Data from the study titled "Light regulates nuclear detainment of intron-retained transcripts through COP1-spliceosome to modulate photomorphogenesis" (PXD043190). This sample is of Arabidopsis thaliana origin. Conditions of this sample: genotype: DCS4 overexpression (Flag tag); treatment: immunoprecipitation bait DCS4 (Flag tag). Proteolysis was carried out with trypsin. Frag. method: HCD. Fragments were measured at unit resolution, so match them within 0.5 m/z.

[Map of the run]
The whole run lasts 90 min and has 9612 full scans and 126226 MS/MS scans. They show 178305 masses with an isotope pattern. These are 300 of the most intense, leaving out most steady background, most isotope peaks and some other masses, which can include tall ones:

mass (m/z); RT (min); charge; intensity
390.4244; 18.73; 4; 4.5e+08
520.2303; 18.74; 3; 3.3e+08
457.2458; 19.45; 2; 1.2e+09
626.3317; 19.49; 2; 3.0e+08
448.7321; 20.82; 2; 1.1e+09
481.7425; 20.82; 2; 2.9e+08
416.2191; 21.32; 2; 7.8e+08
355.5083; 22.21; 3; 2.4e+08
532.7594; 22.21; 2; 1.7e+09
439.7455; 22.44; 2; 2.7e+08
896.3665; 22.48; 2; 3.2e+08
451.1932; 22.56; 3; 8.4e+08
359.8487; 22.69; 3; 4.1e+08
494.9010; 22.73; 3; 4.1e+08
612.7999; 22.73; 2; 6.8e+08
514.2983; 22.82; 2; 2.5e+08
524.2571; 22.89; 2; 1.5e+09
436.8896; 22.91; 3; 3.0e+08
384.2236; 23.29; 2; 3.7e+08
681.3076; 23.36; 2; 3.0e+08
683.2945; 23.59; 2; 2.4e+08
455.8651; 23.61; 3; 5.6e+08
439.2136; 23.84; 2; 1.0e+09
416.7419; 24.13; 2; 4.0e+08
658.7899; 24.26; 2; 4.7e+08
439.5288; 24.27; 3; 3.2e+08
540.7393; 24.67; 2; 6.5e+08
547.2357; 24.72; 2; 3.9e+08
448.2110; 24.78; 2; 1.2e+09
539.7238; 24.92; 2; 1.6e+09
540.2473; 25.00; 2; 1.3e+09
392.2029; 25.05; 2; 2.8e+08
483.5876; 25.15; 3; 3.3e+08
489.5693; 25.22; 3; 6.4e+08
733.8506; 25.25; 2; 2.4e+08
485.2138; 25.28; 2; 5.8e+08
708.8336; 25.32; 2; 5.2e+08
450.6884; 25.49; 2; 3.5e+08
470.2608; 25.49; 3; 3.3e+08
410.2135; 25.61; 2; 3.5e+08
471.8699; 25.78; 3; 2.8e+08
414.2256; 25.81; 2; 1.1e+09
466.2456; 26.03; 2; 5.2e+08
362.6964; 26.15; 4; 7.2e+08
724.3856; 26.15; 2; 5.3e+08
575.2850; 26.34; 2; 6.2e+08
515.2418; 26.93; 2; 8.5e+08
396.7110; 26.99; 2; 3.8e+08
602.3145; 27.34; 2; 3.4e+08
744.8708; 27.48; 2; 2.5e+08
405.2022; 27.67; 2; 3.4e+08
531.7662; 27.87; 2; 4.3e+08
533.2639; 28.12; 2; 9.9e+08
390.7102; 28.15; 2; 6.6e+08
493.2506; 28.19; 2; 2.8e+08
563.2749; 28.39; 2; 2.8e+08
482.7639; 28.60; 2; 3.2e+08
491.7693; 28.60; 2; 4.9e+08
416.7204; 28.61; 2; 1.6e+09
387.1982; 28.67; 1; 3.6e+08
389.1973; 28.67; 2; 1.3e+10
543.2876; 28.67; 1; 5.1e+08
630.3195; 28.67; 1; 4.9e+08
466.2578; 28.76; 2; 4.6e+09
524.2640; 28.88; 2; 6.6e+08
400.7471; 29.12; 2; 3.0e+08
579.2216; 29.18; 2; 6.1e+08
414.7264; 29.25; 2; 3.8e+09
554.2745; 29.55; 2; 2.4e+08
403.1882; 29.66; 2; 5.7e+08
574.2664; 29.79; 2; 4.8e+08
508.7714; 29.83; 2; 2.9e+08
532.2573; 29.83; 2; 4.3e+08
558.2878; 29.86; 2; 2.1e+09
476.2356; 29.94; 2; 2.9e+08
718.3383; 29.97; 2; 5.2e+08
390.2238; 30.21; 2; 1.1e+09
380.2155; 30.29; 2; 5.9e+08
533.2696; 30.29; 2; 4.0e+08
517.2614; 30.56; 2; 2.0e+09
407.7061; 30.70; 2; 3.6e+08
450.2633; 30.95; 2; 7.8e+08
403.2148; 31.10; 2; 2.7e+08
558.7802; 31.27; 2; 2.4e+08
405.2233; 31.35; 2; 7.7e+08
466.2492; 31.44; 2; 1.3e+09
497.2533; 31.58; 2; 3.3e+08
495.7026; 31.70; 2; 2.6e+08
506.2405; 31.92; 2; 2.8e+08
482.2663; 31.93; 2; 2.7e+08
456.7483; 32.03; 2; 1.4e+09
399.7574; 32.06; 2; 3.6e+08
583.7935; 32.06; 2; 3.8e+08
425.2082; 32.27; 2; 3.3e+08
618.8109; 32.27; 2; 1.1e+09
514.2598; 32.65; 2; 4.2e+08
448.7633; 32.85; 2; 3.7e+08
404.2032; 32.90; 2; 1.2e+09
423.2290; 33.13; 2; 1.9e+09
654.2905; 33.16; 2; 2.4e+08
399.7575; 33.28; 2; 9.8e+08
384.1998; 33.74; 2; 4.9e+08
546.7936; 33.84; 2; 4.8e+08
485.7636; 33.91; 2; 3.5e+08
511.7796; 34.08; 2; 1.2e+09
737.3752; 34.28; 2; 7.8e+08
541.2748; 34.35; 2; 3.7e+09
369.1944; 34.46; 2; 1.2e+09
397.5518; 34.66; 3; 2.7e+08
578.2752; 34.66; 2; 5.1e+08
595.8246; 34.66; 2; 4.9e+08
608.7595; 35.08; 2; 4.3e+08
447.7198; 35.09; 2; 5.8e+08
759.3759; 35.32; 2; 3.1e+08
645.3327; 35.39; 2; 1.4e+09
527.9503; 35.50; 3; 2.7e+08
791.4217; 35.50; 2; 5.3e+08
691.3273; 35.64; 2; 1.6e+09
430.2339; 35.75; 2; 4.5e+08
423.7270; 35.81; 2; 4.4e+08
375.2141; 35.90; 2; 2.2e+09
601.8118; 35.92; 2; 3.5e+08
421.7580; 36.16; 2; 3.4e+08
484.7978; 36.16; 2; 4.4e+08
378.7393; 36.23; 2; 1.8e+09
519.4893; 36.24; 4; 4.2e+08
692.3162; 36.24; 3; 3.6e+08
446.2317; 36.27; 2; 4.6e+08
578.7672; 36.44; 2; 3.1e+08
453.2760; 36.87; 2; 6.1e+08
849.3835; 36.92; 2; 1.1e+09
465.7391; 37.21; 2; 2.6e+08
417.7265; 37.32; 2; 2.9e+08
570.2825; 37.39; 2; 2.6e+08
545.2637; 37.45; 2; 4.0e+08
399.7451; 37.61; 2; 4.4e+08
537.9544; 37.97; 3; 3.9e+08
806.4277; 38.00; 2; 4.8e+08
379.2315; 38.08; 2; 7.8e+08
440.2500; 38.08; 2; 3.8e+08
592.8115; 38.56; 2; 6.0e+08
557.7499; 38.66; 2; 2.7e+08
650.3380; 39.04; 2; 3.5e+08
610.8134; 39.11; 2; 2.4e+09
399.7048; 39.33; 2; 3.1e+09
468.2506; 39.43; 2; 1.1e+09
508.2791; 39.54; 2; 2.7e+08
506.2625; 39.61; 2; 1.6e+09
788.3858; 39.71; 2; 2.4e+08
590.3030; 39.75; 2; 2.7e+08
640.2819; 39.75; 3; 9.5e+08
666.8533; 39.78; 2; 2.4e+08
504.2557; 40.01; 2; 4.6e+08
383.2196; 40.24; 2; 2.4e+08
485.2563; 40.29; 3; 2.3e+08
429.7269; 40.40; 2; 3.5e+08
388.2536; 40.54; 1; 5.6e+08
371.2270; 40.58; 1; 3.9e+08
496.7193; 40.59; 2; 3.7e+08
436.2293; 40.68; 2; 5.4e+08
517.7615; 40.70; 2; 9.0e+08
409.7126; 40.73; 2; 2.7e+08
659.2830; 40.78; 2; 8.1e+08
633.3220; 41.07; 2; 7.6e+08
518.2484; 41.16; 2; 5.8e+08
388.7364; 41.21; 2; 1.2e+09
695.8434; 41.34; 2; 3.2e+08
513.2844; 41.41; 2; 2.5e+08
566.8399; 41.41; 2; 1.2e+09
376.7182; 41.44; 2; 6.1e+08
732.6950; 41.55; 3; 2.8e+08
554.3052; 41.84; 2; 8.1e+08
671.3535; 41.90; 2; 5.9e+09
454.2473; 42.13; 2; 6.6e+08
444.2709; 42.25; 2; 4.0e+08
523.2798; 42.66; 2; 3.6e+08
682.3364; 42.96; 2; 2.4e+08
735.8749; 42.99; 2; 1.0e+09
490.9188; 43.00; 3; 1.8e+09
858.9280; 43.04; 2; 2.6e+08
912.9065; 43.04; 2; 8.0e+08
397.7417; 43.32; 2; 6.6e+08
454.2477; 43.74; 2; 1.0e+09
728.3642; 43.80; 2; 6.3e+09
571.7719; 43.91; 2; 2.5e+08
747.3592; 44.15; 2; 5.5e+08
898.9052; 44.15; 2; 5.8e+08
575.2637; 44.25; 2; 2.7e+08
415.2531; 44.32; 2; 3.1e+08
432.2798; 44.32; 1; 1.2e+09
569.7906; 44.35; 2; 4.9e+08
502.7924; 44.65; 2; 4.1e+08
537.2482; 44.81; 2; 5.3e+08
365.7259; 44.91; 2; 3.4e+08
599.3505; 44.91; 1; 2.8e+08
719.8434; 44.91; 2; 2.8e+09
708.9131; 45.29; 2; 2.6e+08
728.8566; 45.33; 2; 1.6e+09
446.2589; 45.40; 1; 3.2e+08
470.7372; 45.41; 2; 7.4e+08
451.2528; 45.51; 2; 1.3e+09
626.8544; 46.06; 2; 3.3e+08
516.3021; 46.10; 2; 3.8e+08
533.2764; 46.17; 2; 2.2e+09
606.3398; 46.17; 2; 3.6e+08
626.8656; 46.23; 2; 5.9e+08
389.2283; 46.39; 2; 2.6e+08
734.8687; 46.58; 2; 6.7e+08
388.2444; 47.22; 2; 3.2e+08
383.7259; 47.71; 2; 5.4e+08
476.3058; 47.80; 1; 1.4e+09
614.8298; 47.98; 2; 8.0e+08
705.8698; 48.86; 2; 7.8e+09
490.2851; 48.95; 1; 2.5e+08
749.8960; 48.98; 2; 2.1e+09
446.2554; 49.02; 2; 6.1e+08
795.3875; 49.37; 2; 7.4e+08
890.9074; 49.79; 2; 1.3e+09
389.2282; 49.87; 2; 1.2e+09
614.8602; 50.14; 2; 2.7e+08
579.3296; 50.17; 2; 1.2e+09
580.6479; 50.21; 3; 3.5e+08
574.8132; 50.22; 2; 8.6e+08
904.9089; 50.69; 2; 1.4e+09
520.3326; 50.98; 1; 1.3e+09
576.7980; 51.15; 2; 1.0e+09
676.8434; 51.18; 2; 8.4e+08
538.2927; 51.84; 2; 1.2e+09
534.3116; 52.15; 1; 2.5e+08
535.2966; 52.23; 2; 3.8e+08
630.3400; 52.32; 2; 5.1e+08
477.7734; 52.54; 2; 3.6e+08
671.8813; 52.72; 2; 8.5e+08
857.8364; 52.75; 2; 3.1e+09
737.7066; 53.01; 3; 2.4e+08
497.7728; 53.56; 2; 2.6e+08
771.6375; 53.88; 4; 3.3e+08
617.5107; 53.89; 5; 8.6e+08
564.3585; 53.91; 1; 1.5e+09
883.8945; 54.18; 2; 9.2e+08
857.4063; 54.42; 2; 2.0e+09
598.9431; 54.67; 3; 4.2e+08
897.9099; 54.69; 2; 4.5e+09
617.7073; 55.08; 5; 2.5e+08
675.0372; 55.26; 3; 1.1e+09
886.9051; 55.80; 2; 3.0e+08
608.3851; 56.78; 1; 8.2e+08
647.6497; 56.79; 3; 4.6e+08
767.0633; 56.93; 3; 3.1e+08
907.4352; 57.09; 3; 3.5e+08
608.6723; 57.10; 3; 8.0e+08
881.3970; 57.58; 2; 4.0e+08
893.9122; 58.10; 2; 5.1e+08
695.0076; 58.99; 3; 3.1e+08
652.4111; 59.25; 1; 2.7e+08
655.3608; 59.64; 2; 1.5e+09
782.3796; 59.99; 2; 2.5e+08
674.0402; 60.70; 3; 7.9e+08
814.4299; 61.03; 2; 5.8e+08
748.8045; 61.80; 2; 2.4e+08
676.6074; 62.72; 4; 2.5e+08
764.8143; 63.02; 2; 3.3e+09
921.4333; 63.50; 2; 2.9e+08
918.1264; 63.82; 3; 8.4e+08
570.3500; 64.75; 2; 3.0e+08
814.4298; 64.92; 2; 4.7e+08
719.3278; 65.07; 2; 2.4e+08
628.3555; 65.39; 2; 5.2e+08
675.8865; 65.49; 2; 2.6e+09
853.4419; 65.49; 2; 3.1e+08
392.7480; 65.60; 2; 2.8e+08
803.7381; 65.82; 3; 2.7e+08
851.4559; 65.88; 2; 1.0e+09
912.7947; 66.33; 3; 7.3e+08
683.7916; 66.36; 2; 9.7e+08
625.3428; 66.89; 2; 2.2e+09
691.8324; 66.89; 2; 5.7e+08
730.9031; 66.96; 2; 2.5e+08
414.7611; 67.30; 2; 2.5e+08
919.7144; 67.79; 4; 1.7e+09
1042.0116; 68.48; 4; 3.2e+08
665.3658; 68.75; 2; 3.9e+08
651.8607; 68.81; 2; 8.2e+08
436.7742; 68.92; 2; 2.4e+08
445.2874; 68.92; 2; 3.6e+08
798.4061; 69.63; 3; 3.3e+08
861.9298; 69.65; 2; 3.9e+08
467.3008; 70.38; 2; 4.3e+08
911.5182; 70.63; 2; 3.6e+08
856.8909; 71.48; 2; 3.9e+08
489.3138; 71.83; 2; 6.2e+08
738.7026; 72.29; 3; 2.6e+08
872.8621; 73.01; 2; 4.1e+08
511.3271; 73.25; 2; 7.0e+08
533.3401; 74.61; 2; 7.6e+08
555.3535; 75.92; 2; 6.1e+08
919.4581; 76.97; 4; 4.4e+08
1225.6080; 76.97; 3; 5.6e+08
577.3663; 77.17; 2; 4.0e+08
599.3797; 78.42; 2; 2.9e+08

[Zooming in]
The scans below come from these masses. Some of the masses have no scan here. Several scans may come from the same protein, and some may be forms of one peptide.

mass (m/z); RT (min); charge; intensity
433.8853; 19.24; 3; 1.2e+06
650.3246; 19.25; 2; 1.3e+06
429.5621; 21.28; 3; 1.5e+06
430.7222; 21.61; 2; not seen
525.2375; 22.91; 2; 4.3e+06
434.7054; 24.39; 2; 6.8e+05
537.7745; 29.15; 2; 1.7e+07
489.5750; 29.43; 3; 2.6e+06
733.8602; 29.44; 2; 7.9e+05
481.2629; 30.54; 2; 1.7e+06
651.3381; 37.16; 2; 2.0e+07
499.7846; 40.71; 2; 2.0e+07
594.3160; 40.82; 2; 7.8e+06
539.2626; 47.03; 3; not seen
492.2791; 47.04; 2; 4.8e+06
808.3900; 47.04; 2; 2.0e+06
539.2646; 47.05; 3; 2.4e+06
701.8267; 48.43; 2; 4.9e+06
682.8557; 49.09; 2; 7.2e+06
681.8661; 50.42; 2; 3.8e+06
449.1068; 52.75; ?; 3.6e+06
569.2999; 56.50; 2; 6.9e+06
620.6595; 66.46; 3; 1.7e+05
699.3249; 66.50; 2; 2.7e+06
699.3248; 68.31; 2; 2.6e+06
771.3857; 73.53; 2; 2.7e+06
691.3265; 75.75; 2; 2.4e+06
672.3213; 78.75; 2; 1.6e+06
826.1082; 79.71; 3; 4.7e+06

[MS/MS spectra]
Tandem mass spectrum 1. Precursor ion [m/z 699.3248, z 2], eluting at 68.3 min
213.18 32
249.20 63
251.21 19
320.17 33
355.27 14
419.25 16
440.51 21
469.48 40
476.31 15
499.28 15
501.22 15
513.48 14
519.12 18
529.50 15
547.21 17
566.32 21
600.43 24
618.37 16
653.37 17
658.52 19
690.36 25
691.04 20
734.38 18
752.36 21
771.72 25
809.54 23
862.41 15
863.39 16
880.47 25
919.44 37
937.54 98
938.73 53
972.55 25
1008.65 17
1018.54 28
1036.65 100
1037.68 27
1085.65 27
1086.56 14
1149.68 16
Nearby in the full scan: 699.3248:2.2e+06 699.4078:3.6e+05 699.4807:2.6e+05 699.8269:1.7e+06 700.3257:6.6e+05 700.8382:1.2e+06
Peptide matches:
1. DGFVM(ox)GEGAGVLVM (confidence 0.99)
Assignments:
ion	m/z
y2	249.20
b3	320.17
b4	419.25
b5	566.32
precursor-H2O++	690.36
b7-H2O	734.38
b7	752.36
b8	809.54
b9-H2O	862.41
b9	880.47
b10-H2O	919.44
b10	937.54
b10 M+1	938.73
b11-H2O	1018.54
b11	1036.65
b11 M+1	1037.68
b12	1149.68

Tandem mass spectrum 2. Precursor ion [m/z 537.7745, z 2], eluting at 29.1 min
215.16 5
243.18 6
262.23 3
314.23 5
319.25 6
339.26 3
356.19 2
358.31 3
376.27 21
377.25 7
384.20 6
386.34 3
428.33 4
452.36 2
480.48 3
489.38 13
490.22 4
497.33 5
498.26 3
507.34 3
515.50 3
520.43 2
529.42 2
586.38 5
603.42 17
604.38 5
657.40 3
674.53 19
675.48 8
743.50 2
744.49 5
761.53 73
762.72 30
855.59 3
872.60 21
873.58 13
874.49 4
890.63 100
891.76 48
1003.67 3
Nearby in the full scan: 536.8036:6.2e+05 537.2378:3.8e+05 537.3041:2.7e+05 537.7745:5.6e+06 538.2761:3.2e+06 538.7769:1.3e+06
Peptide matches:
1. ALESANLGGDK (confidence 0.99)
Assignments:
ion	m/z
y2	262.23
b3	314.23
y3	319.25
y4-H2O	358.31
y4	376.27
y4 M+1	377.25
y5	489.38
y5 M+1	490.22
y6	603.42
y6 M+1	604.38
y7-NH3	657.40
y7	674.53
y7 M+1	675.48
y8-H2O	743.50
y8-NH3	744.49
y8	761.53
y8 M+1	762.72
y9-H2O	872.60
y9-H2O M+1	873.58
y9	890.63
y9 M+1	891.76
y10	1003.67

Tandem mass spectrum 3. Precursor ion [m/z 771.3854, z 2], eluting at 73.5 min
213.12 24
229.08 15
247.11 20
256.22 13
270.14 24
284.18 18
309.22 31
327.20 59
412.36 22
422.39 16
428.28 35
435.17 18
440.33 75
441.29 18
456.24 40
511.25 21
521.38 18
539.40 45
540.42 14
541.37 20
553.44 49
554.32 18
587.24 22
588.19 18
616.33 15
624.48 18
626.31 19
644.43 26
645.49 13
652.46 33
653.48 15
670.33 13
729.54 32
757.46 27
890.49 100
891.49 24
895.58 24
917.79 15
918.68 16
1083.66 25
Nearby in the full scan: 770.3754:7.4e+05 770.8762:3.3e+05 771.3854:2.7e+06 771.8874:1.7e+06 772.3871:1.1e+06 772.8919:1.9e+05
Peptide matches:
1. IVPASAIPDGWMGLD (confidence 0.55)
Assignments:
ion	m/z
b2	213.12
y2-H2O	229.08
y2	247.11
y4	435.17
a5	440.33
a6	511.25
b6-H2O	521.38
b6	539.40
b6 M+1	540.42
b7	652.46
b7 M+1	653.48
y8	890.49
y8 M+1	891.49

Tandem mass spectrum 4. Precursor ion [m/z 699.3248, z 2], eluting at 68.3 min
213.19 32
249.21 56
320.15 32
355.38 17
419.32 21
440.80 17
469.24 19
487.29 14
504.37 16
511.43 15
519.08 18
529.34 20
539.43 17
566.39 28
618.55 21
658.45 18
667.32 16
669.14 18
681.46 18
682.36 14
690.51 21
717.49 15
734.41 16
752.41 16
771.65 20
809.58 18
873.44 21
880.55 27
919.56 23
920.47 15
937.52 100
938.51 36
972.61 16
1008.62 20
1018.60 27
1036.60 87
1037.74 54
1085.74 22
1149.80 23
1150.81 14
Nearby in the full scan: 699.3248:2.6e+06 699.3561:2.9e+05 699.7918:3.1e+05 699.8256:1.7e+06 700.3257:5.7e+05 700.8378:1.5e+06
Same precursor as scan 1 and at about the same time. The peaks in common include scan 1's b5, b7, b8, b9, b10, b11, b12 and y2.
Peptide matches:
1. DGFVM(ox)GEGAGVLVM (confidence 0.99)
Assignments:
ion	m/z
y2	249.21
b3	320.15
b4	419.32
b5	566.39
precursor-H2O++	690.51
b7-H2O	734.41
b7	752.41
b8	809.58
b9	880.55
b10-H2O	919.56
b10-H2O M+1	920.47
b10	937.52
b10 M+1	938.51
a11	1008.62
b11-H2O	1018.60
b11	1036.60
b11 M+1	1037.74
b12	1149.80
b12 M+1	1150.81

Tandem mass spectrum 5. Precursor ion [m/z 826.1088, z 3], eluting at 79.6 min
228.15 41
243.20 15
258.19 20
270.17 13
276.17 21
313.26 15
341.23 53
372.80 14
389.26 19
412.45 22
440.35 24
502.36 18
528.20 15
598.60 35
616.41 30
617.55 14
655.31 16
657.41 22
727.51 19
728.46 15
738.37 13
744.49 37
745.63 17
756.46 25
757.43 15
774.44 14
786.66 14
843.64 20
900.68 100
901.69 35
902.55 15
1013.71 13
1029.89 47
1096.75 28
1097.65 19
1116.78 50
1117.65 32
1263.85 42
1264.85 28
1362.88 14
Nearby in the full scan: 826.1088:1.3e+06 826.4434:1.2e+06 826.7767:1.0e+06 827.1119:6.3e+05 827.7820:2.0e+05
Peptide matches:
1. AGVLVGTGMGGLTVFSEGVQNLIEK (confidence 0.99)
Assignments:
ion	m/z
b3	228.15
y2-H2O	258.19
y2	276.17
a4	313.26
b4	341.23
y6++	372.80
y3	389.26
a5	412.45
b5	440.35
y4	502.36
b7 or b14-H2O++	598.60
y5	616.41
y5 M+1	617.55
b8	655.31
y6-NH3	727.51
y6	744.49
y6 M+1	745.63
b9	786.66
y7 or b10	843.64
y8	900.68
y8 M+1	901.69
b12	1013.71
y9	1029.89
b13-H2O	1096.75
b13-H2O M+1	1097.65
y10	1116.78
y10 M+1	1117.65
y11	1263.85
y11 M+1	1264.85
y12	1362.88

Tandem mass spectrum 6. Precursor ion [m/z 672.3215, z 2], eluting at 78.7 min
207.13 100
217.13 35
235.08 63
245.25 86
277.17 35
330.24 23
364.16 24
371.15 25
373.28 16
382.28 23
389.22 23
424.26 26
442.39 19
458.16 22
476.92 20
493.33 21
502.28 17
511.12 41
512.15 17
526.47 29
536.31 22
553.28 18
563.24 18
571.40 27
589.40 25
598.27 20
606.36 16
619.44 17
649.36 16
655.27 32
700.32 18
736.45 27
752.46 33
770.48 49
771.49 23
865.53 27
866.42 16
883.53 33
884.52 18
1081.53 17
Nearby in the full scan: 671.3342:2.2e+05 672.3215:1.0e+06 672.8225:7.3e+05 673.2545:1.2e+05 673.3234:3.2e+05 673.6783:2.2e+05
Peptide matches:
1. SFFESGDLSELL (confidence 0.99)
Assignments:
ion	m/z
a2	207.13
b2-H2O	217.13
b2	235.08
y2	245.25
b3-H2O	364.16
b3	382.28
b4-H2O	493.33
b4	511.12
b4 M+1	512.15
b5	598.27
b6	655.27
b7-H2O	752.46
b7	770.48
b7 M+1	771.49
b8-H2O	865.53
b8-H2O M+1	866.42
b8	883.53
b8 M+1	884.52
b10-H2O	1081.53

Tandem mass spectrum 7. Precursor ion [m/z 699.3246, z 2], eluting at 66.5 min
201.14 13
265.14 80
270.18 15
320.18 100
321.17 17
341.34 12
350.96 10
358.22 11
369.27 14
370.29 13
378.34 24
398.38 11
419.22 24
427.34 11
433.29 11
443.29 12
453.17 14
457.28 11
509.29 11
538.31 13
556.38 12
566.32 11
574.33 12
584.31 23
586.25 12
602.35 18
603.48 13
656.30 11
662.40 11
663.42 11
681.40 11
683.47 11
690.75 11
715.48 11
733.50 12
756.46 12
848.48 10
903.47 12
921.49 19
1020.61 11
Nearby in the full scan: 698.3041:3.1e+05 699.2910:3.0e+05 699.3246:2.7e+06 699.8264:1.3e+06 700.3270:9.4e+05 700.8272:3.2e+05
Peptide matches:
1. DGFVMGEGAGVLVM(ox) (confidence 0.99)
Assignments:
ion	m/z
y2	265.14
b3	320.18
y3	378.34
b4	419.22
y7	662.40
y9	848.48
b10-H2O	903.47
b10	921.49
b11	1020.61

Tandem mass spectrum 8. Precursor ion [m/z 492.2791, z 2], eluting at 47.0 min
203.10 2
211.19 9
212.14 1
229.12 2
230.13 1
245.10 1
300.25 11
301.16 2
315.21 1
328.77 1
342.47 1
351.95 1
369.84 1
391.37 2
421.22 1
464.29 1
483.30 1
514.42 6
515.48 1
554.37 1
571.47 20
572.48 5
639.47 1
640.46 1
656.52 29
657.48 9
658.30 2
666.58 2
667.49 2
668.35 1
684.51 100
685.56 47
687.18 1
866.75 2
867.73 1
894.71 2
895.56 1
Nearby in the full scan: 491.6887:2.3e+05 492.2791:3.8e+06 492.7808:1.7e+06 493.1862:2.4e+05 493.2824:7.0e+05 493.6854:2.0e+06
Peptide matches:
1. DIADRLLPA (confidence 0.60)
2. DIADRLPLA (confidence 0.15)
Two adjacent residues could be the other way round.
Assignments, assuming the first:
ion	m/z
b2-H2O	211.19
b3 or y3	300.25
b5	571.47
b5 M+1	572.48
a6	656.52
y6	684.51
y6 M+1	685.56

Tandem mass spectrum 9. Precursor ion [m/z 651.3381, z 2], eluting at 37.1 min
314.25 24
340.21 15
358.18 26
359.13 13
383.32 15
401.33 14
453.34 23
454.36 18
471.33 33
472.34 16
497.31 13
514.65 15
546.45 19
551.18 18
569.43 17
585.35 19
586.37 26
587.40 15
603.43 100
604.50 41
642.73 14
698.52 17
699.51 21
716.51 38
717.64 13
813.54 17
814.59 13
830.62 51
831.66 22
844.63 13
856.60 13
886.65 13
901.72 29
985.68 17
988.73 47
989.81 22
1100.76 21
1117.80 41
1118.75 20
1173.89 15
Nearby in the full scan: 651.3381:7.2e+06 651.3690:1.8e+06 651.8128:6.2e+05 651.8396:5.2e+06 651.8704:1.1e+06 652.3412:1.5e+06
Against scan 2, this peptide measures about 227.13 Da heavier. The peaks in common include scan 2's b3. Moved by the same mass: scan 2's y3 to 546.45 (y5 here), y4 to 603.43 (y6 here), y5 to 716.51 (y7 here), y6 to 830.62 (y8 here), y7 to 901.72 (y9 here).
Peptide matches:
1. ALESANLGGDKLN (confidence 0.99)
Assignments:
ion	m/z
b3	314.25
b4-H2O	383.32
b4	401.33
y4-H2O	471.33
y5	546.45
b6-NH3	569.43
y6-H2O or b12++	585.35
b6	586.37
y6	603.43
y6 M+1	604.50
precursor-H2O++	642.73
y7-H2O	698.52
b7	699.51
y7	716.51
y7 M+1	717.64
b9	813.54
y8	830.62
y8 M+1	831.66
y9	901.72
y10	988.73
y10 M+1	989.81
y11	1117.80
y11 M+1	1118.75

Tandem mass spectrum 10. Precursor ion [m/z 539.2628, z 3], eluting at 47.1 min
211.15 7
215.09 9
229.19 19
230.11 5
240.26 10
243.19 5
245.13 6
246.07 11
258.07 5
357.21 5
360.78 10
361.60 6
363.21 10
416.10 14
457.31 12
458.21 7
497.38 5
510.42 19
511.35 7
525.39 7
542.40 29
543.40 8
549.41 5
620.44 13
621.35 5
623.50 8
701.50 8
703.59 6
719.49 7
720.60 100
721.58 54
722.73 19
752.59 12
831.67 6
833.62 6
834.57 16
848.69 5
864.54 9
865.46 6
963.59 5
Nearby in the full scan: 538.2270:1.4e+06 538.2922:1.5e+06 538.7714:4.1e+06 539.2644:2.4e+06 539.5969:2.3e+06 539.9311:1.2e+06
Peptide matches:
1. KEGNLPLYGFHDPE (confidence 0.99)
Assignments:
ion	m/z
b2-H2O	240.26
y2	245.13
y4	497.38
b5-NH3	525.39
b5	542.40
b5 M+1	543.40
y6	701.50
b7	752.59
y7	864.54
y7 M+1	865.46

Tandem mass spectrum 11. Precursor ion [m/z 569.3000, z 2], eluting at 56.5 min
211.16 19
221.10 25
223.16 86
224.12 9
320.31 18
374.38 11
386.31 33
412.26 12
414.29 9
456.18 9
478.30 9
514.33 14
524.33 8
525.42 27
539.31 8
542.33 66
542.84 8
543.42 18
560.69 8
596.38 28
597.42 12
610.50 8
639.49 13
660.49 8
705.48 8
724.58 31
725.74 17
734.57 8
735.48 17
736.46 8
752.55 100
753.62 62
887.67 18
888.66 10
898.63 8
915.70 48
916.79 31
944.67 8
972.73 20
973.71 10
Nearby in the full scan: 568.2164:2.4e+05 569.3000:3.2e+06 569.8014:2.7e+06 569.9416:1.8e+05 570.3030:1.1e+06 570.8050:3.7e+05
Relative to scan 10, the neutral mass is about 478.18 Da lighter. Recurring here: scan 10's b5 and b7. Shifted by that mass: that scan's y6 to 223.16 (y2 here), y7 to 386.31 (y3 here).
Peptide matches:
1. KEGNLPLYGF (confidence 0.99)
Assignments:
ion	m/z
y2	223.16
b6++	320.31
y3	386.31
b4-NH3	412.26
b5-H2O	524.33
b5-NH3	525.42
b5	542.33
precursor-H2O++	560.69
y5	596.38
y5 M+1	597.42
b6	639.49
b7-H2O	734.57
b7-NH3	735.48
b7-NH3 M+1	736.46
b7	752.55
b7 M+1	753.62
b8-NH3	898.63
b8	915.70
b8 M+1	916.79
a9	944.67
b9	972.73
b9 M+1	973.71

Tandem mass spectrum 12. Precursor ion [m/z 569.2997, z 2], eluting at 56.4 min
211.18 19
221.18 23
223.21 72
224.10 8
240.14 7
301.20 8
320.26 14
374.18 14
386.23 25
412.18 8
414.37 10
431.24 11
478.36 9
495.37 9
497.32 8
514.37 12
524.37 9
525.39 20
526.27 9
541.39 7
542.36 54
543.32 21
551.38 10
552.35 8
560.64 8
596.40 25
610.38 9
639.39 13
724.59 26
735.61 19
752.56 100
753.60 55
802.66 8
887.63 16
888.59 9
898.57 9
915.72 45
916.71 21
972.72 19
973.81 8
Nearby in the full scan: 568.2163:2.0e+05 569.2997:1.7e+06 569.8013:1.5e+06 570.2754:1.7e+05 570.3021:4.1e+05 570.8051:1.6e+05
Same precursor as scan 11 and at about the same time. The peaks in common include that scan's b6, b6++, b7, b8, b9, y2, y3 and y5.
Peptide matches:
1. KEGNLPLYGF (confidence 0.99)
Assignments:
ion	m/z
y2	223.21
b2-H2O	240.14
b6++	320.26
y3	386.23
b4-NH3	412.18
a5	514.37
b5-H2O	524.37
b5-NH3	525.39
b5-NH3 M+1	526.27
b5	542.36
b5 M+1	543.32
precursor-H2O++	560.64
y5	596.40
b6	639.39
b7	752.56
b7 M+1	753.60
a8	887.63
b8-NH3	898.57
b8	915.72
b8 M+1	916.71
b9	972.72
b9 M+1	973.81

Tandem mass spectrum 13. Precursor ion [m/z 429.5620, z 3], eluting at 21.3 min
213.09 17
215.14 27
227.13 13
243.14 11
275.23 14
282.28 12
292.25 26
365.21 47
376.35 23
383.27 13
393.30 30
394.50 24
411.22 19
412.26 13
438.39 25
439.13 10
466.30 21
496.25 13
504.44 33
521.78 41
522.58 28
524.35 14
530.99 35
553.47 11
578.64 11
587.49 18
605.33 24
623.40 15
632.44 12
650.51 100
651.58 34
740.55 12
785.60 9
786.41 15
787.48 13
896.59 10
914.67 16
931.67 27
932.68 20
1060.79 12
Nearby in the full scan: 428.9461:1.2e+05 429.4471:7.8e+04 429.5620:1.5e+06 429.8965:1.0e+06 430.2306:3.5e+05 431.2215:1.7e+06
Peptide matches:
1. IIESGHPDYKK (confidence 0.99)
Assignments:
ion	m/z
b2	227.13
y2	275.23
y3	438.39
y8++	466.30
y9++	530.99
y4	553.47
y10-H2O++	578.64
y10++	587.49
y5	650.51
y5 M+1	651.58
y8	931.67
y8 M+1	932.68
y9	1060.79

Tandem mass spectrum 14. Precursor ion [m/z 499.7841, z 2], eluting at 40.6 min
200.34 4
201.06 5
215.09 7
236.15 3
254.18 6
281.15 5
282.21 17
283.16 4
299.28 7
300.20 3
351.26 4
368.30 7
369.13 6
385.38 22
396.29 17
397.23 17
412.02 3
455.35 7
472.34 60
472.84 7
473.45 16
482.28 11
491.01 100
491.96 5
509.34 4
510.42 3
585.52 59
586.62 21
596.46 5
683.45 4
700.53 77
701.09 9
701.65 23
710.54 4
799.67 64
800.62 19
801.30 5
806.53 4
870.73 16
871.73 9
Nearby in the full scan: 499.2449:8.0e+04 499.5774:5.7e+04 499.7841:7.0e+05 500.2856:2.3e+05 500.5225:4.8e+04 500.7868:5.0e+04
Peptide matches:
1. QAVDISPLR (confidence 0.99)
Assignments:
ion	m/z
b2	200.34
b3-NH3	282.21
b3	299.28
y3-NH3	368.30
y3	385.38
b4-H2O	396.29
y4-NH3	455.35
y4	472.34
precursor-H2O++	491.01
b5-H2O	509.34
y5	585.52
y5 M+1	586.62
b6-H2O	596.46
y6	700.53
y7	799.67
y7 M+1	800.62
b8-H2O	806.53
y8	870.73
y8 M+1	871.73

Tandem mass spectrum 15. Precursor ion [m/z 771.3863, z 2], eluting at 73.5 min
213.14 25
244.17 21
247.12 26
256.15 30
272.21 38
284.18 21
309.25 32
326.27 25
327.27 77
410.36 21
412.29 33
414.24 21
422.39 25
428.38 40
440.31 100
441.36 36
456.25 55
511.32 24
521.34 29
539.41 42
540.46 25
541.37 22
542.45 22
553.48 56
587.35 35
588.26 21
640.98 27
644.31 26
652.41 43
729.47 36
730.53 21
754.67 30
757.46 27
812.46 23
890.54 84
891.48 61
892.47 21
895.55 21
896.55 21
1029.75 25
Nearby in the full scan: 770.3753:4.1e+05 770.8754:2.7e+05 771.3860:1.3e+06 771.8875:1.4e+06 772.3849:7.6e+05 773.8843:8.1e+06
Peptide matches:
1. IVPASAIPDGWMGLD (confidence 0.30)
Assignments:
ion	m/z
b2	213.14
y2	247.12
a5	440.31
a6	511.32
b6-H2O	521.34
b6	539.41
b7	652.41
y8	890.54
y8 M+1	891.48

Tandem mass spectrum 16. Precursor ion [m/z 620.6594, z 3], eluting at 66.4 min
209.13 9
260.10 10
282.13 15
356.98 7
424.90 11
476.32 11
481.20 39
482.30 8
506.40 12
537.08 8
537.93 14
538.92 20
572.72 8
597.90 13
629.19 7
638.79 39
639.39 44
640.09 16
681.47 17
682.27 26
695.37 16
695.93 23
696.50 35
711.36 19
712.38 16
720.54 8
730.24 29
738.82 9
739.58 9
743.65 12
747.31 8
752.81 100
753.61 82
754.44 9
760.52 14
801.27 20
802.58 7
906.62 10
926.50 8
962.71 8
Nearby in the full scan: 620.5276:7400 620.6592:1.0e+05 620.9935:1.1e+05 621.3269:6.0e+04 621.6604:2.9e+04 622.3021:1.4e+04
Peptide matches:
1. HAM(ox)EIIHLLSDLNPIQ (confidence 0.98)
Assignments:
ion	m/z
b2	209.13
y2	260.10
y3	356.98
b7++	424.90
b8++	481.20
b9++	537.93
b11++	638.79
y6-NH3	682.27
b12++	695.37
b6	711.36
y13++ or b13++	752.81
b14++	801.27

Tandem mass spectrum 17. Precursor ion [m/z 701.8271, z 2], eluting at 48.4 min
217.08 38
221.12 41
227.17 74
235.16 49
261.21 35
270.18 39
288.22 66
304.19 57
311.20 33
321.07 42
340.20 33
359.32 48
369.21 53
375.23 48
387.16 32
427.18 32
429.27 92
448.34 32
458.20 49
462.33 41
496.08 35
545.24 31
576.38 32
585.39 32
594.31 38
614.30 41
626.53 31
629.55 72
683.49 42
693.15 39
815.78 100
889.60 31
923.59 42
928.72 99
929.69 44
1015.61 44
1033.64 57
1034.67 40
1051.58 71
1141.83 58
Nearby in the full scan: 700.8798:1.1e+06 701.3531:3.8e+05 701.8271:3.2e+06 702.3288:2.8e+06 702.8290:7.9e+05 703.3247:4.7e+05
Peptide matches: not identified

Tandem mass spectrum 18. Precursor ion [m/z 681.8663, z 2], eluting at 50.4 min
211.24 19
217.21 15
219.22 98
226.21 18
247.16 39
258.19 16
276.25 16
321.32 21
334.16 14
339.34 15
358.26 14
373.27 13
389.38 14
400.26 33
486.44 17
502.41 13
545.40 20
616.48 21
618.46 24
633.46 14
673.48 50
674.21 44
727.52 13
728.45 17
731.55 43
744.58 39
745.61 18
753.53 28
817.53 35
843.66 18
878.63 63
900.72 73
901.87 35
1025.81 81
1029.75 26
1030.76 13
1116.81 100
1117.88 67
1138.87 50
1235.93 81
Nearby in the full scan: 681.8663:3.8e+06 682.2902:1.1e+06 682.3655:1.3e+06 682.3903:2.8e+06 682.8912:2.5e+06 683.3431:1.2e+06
Compared with scan 5, this peptide measures about 1113.59 Da lighter. Shared peaks include that scan's y2, y3, y5, y6, y8, y9 and y10.
Peptide matches:
1. VFSEGVQNLIEK (confidence 0.99)
Assignments:
ion	m/z
a2	219.22
b2	247.16
y2-H2O	258.19
y2	276.25
b3	334.16
y3	389.38
y4 or b5-H2O	502.41
y5	616.48
y6-NH3	727.52
y6	744.58
y6 M+1	745.61
y7	843.66
y8	900.72
y8 M+1	901.87
y9	1029.75
y9 M+1	1030.76
y10	1116.81
y10 M+1	1117.88

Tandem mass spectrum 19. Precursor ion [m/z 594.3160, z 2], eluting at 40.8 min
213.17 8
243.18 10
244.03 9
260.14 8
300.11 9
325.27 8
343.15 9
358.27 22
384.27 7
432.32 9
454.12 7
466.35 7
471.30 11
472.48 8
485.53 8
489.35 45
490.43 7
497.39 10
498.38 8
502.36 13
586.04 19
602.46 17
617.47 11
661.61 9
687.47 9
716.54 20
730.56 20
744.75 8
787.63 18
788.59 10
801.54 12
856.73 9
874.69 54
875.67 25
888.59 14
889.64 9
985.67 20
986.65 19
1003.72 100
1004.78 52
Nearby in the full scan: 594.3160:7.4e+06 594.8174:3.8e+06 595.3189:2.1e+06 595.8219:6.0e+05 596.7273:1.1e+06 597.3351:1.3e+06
Against scan 2, this peptide measures about 113.08 Da heavier. Moved by the same mass: that scan's y3 to 432.32 (y4 here), y4 to 489.35 (y5 here), y5 to 602.46 (y6 here), y6 to 716.54 (y7 here), y7 to 787.63 (y8 here).
Peptide matches:
1. ALESANLGGDKL (confidence 0.99)
Assignments:
ion	m/z
y2	260.14
y3-NH3	358.27
b4-NH3	384.27
y4	432.32
b5-H2O	454.12
y5-H2O	471.30
y5	489.35
y5 M+1	490.43
y10++	502.36
y6	602.46
y7	716.54
y8	787.63
y8 M+1	788.59
y9	874.69
y9 M+1	875.67
y10-H2O	985.67
y10	1003.72
y10 M+1	1004.78

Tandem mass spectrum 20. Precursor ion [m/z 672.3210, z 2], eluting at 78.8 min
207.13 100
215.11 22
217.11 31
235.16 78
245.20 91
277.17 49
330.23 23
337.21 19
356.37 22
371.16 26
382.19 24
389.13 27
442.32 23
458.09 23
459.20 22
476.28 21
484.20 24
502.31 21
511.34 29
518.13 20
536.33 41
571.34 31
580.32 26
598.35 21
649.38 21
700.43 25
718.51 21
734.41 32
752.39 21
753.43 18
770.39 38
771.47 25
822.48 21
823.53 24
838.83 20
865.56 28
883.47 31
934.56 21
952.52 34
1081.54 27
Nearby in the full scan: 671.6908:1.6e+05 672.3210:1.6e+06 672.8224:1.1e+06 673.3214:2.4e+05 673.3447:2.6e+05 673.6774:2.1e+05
The same precursor as scan 6 and at about the same time. The peaks in common include scan 6's b2, b3, b4, b5, b7, b8 and y2.
Peptide matches:
1. SFFESGDLSELL (confidence 0.99)
Assignments:
ion	m/z
a2	207.13
b2-H2O	217.11
b2	235.16
y2	245.20
y3-H2O	356.37
b3	382.19
b4	511.34
b5-H2O	580.32
b5	598.35
b7-H2O	752.39
b7	770.39
b8	883.47
b9-H2O	952.52
b10-H2O	1081.54

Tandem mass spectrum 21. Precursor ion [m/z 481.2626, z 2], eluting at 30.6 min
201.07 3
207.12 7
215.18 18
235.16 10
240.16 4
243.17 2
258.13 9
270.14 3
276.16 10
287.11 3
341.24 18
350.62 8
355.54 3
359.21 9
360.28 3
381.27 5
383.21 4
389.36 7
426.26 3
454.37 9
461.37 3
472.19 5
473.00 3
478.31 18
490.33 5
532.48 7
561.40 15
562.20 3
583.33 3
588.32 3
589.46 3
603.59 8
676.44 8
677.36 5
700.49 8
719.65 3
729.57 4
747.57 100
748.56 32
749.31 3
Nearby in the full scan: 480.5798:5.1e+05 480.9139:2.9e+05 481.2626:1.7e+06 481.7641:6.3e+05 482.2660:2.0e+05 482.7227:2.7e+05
Peptide matches:
1. TIADATIEK (confidence 0.99)
Assignments:
ion	m/z
b2	215.18
y2-H2O or a3	258.13
y2	276.16
b4-H2O	383.21
y3	389.36
b5-H2O	454.37
y4	490.33
y5	561.40
y5 M+1	562.20
y6	676.44
y7	747.57
y7 M+1	748.56

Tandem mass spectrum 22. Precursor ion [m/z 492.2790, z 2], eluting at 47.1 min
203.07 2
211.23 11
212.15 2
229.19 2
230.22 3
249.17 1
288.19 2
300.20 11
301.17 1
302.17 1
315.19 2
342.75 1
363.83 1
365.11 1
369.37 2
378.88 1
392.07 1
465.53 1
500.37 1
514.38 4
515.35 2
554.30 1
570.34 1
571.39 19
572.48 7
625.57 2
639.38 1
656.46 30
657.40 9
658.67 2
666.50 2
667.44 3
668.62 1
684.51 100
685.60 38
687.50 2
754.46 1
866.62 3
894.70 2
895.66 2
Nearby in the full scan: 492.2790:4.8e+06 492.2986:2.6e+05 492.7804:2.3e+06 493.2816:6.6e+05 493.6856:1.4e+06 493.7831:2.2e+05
Peptide matches:
1. DIADRLLPA (confidence 0.70)
2. DIADRLPLA (confidence 0.05)
Two adjacent residues could be the other way round.
Assignments, assuming the first:
ion	m/z
b2-H2O	211.23
b3 or y3	300.20
b5	571.39
b5 M+1	572.48
a6	656.46
y6	684.51
y6 M+1	685.60
a8	866.62
b8	894.70

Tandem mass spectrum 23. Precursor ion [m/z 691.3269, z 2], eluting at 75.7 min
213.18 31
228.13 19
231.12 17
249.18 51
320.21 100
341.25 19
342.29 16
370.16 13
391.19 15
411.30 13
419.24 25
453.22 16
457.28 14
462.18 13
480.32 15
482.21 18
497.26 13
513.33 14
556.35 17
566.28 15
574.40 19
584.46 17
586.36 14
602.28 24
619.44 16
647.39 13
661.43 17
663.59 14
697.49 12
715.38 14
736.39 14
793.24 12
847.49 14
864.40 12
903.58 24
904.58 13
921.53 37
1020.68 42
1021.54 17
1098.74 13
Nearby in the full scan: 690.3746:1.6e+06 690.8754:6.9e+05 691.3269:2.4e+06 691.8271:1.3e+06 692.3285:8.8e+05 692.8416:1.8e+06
Against scan 7, the neutral mass is about 16.00 Da lighter. The peaks in common include that scan's b3, b4, b10 and b11. Moved by the same mass: that scan's y2 to 249.18.
Peptide matches:
1. DGFVMGEGAGVLVM (confidence 0.99)
Assignments:
ion	m/z
y2-H2O	231.12
y2	249.18
b3	320.21
a4	391.19
b4	419.24
b7	736.39
b8	793.24
b9	864.40
b10	921.53
b11	1020.68
b11 M+1	1021.54

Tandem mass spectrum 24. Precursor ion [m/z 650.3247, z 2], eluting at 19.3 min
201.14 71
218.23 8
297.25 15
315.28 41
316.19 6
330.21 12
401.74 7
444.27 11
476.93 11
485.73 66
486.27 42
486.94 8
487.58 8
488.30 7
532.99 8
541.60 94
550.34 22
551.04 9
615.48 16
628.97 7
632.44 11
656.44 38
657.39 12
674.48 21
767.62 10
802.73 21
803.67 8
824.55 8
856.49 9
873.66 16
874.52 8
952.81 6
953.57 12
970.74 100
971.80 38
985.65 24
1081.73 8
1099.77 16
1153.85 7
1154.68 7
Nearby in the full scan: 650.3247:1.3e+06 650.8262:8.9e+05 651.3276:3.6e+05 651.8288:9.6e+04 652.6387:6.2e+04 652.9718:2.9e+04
Peptide matches:
1. AEEPAKTEEPAK (confidence 0.99)
Assignments:
ion	m/z
b2	201.14
y2	218.23
y3-H2O	297.25
y3	315.28
b3	330.21
y7++	401.74
y4	444.27
y9-H2O++	476.93
y9++	485.73
y10-H2O++ or b10++	541.60
y10++	550.34
y6	674.48
y7	802.73
y7 M+1	803.67
b8	856.49
y8	873.66
y8 M+1	874.52
y9-H2O	952.81
y9-NH3	953.57
y9	970.74
y9 M+1	971.80
b9	985.65
y10-H2O	1081.73
y10	1099.77
b11	1153.85

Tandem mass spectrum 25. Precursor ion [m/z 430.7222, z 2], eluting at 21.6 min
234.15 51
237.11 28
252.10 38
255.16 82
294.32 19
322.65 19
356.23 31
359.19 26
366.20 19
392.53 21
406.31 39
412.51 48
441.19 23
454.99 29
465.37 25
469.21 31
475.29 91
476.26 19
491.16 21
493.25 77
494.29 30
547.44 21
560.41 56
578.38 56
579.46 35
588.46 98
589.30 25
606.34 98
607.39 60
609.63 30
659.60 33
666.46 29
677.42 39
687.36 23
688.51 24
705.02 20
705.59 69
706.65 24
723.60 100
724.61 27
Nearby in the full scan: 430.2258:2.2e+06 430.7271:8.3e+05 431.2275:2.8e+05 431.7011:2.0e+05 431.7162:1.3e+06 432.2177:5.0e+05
Peptide matches:
1. HGGPGSIVH (confidence 0.99)
Assignments:
ion	m/z
b3-H2O	234.15
y2-H2O	237.11
b3	252.10
y2	255.16
b5	406.31
b6	493.25
b6 M+1	494.29
b7	606.34
y6	609.63
y7	666.46
b8-H2O	687.36
b8	705.59
b8 M+1	706.65
y8	723.60
y8 M+1	724.61

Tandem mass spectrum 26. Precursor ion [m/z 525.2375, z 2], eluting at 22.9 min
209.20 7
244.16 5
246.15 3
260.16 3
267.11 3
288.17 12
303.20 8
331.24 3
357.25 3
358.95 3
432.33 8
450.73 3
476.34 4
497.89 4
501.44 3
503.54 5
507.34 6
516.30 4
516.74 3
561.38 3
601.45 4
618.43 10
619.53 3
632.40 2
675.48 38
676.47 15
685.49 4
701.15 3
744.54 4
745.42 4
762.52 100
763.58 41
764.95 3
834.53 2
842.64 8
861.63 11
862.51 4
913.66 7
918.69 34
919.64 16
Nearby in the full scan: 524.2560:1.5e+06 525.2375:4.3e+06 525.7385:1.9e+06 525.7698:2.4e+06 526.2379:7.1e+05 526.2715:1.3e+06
Peptide matches:
1. MGVSGGEEGAR (confidence 0.99)
Assignments:
ion	m/z
y2	246.15
b3	288.17
y3	303.20
b4-H2O	357.25
y5	561.38
y6-NH3	601.45
y6 or b7	618.43
y7	675.48
y7 M+1	676.47
y8-H2O	744.54
y8	762.52
y8 M+1	763.58
y9	861.63
y9 M+1	862.51
y10	918.69
y10 M+1	919.64

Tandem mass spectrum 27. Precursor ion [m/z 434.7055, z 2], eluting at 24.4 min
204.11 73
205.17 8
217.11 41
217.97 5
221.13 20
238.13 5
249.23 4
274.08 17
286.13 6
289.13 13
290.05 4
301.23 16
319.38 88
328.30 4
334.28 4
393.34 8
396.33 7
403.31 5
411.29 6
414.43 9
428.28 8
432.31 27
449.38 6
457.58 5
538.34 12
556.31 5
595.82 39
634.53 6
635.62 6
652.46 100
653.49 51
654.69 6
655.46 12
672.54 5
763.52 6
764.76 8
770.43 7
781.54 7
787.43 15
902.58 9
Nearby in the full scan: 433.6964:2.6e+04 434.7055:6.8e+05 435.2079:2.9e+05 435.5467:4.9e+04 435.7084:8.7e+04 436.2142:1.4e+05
Peptide matches:
1. SEGYIDGK (confidence 0.99)
Assignments:
ion	m/z
y2	204.11
b2	217.11
b3	274.08
y5-H2O++	289.13
y3-H2O	301.23
y3	319.38
y4-H2O	414.43
y4	432.31
y6	652.46
y6 M+1	653.49
y7-H2O	763.52
y7	781.54

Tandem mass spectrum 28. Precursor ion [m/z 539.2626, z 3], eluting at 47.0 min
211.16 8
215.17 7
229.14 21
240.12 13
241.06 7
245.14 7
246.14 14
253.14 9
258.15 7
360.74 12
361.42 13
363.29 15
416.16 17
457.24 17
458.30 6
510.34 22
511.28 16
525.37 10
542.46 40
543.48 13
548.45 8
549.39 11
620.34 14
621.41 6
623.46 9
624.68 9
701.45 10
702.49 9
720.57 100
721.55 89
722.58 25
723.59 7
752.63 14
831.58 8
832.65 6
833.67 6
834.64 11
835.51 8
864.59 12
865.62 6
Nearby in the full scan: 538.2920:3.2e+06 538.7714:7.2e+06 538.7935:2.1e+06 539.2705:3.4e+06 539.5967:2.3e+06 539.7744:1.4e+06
The same precursor as scan 10 and at about the same time. The peaks in common include that scan's b5, b7, y2, y6 and y7.
Peptide matches:
1. KEGNLPLYGFHDPE (confidence 0.85)
Assignments:
ion	m/z
b4++	215.17
y2	245.14
b2	258.15
b5-NH3	525.37
b5	542.46
b5 M+1	543.48
y6	701.45
b7	752.63
y7	864.59
y7 M+1	865.62

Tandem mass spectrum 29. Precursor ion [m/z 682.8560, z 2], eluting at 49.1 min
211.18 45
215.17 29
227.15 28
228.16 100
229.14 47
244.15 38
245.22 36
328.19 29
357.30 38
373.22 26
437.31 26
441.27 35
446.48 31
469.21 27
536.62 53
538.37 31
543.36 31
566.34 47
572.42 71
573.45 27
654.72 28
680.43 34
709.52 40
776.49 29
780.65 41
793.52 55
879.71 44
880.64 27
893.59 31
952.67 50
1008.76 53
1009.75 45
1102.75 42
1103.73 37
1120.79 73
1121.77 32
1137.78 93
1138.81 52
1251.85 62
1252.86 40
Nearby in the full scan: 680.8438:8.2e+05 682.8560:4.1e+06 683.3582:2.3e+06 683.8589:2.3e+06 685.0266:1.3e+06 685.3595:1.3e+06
Peptide matches:
1. INEEVAHPETLL (confidence 0.99)
Assignments:
ion	m/z
b2-NH3	211.18
y2-H2O	227.15
b2	228.16
y3-H2O	328.19
b3	357.30
b4-NH3	469.21
y5	572.42
y5 M+1	573.45
y6	709.52
b7-NH3	776.49
y7	780.65
b7	793.52
y8	879.71
y8 M+1	880.64
y9	1008.76
b10	1120.79
b10 M+1	1121.77
y10	1137.78
y10 M+1	1138.81
y11	1251.85
y11 M+1	1252.86

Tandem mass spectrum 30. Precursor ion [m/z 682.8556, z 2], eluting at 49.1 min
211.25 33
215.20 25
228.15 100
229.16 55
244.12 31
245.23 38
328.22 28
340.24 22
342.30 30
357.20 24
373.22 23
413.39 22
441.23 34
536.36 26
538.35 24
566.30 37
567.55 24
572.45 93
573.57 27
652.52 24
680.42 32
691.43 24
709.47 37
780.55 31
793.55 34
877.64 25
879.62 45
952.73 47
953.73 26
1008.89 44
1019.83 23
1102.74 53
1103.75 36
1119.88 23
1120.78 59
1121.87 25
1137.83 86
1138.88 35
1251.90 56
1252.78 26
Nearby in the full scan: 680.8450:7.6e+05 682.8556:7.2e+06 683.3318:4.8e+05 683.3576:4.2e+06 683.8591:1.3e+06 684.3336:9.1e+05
Same precursor as scan 29 and at about the same time. The peaks in common include that scan's b10, y5, y6, y7, y8, y9, y10 and y11.
Peptide matches:
1. INEEVAHPETLL (confidence 0.99)
Assignments:
ion	m/z
b2-NH3	211.25
b2	228.15
y2	245.23
y3-H2O	328.22
b3-NH3	340.24
b3	357.20
b5-H2O	567.55
y5	572.45
y5 M+1	573.57
y6-H2O	691.43
y6	709.47
y7	780.55
b7	793.55
y8	879.62
y9	1008.89
b9	1019.83
b10	1120.78
b10 M+1	1121.87
y10	1137.83
y10 M+1	1138.88
y11	1251.90
y11 M+1	1252.78

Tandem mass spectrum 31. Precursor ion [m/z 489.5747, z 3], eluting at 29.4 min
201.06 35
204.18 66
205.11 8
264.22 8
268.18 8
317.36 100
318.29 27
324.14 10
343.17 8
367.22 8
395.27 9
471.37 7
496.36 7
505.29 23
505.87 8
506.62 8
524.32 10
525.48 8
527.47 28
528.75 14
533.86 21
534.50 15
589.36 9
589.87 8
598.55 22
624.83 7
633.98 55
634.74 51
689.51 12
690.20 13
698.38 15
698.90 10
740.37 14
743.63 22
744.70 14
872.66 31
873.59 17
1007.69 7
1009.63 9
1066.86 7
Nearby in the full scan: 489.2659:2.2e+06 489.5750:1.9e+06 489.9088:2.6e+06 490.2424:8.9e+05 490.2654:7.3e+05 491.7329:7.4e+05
Peptide matches:
1. AEAEGHESEPIGLK (confidence 0.99)
Assignments:
ion	m/z
b2	201.06
y5++	264.22
y3	317.36
y9-H2O++	496.36
y9++	505.29
y5	527.47
y10++	533.86
y11-H2O++	589.36
y11++	598.55
y12-H2O++	624.83
y12++	633.98
y13-H2O++	689.51
y13++	698.38
y7	743.63
y7 M+1	744.70
y8	872.66
y8 M+1	873.59
y9	1009.63
y10	1066.86

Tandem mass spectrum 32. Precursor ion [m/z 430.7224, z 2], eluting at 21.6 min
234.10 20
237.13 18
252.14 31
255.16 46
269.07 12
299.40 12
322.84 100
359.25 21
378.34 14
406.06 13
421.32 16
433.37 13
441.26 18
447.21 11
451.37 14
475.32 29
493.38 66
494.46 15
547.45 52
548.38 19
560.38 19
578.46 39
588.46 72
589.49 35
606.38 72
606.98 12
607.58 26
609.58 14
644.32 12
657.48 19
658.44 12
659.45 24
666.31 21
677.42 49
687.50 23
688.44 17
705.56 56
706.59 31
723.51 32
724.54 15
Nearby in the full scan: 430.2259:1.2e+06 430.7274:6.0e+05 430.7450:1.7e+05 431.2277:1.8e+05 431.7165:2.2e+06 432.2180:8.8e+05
The same precursor as scan 25 and at about the same time. Recurring here: scan 25's b5, b6, b7, b8, y2, y6, y7 and y8.
Peptide matches:
1. HGGPGSIVH (confidence 0.99)
Assignments:
ion	m/z
b3-H2O	234.10
y2-H2O	237.13
b3	252.14
y2	255.16
b5	406.06
b6-H2O	475.32
b6	493.38
b6 M+1	494.46
b7	606.38
y6	609.58
y7	666.31
b8-H2O	687.50
b8	705.56
b8 M+1	706.59
y8	723.51
y8 M+1	724.54

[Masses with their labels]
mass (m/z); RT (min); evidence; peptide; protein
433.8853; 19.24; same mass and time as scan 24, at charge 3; AEEPAKTEEPAK; PCAP1
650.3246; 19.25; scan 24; AEEPAKTEEPAK; PCAP1
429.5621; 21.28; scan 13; IIESGHPDYKK; AER
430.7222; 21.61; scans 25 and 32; HGGPGSIVH; MLP34
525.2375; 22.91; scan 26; MGVSGGEEGAR; PGD2 (or a close relative)
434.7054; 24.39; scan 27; SEGYIDGK; KAS1
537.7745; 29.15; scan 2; ALESANLGGDK; KAS1
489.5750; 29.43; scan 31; AEAEGHESEPIGLK; F14M2.10
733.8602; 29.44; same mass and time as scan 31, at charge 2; AEAEGHESEPIGLK; F14M2.10
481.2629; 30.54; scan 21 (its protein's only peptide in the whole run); TIADATIEK; XCT (rests on one peptide)
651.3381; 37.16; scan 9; ALESANLGGDKLN; KAS1
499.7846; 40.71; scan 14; QAVDISPLR; RPS5A (or a close relative)
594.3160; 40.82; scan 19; ALESANLGGDKL; KAS1
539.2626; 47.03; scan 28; KEGNLPLYGFHDPE; PGD2
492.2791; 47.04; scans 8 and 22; DIADRLLPA (uncertain); MNS1 (or a close relative), if the peptide is right
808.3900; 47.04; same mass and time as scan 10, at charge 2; KEGNLPLYGFHDPE; PGD2
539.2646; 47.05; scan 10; KEGNLPLYGFHDPE; PGD2
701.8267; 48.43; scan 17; not assigned; -
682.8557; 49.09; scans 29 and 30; INEEVAHPETLL; MLP34
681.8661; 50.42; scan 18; VFSEGVQNLIEK; KAS1
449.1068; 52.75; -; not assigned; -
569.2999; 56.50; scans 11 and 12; KEGNLPLYGF; PGD2
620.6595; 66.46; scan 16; HAM(ox)EIIHLLSDLNPIQ; RPS5A (or a close relative)
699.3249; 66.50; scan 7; DGFVMGEGAGVLVM(ox); KAS1
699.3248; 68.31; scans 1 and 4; DGFVM(ox)GEGAGVLVM; KAS1
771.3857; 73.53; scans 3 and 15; IVPASAIPDGWMGLD (uncertain); At1g56190, if the peptide is right
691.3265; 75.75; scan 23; DGFVMGEGAGVLVM; KAS1
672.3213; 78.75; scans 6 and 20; SFFESGDLSELL; AK1
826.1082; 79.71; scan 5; AGVLVGTGMGGLTVFSEGVQNLIEK; KAS1

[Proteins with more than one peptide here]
- Scans 1, 2, 4, 5, 7, 9, 18, 19, 23 and 27: 7 peptides of 3-oxoacyl-[acyl-carrier-protein] synthase I, chloroplastic (KAS1, P52410). These scans cover residues 116-123, 142-154, 161-185 and 288-301 of its 473 residues.
- Scans 10, 11, 12, 26 and 28: 3 peptides of 6-phosphogluconate dehydrogenase, decarboxylating 2 (PGD2, Q9FWA3). These scans cover residues 50-63 and 130-140 of its 486 residues. 1 of the peptides could also come from a close relative.
- Scans 14 and 16: 2 peptides of Small ribosomal subunit protein uS7z (RPS5A, Q9ZUT9). These scans cover residues 98-113 and 140-148 of its 207 residues. Each could also come from a close relative.
- Scans 25, 29, 30 and 32: 2 peptides of MLP-like protein 34 (MLP34, Q9SSK7). These scans cover residues 115-123 and 287-298 of its 316 residues.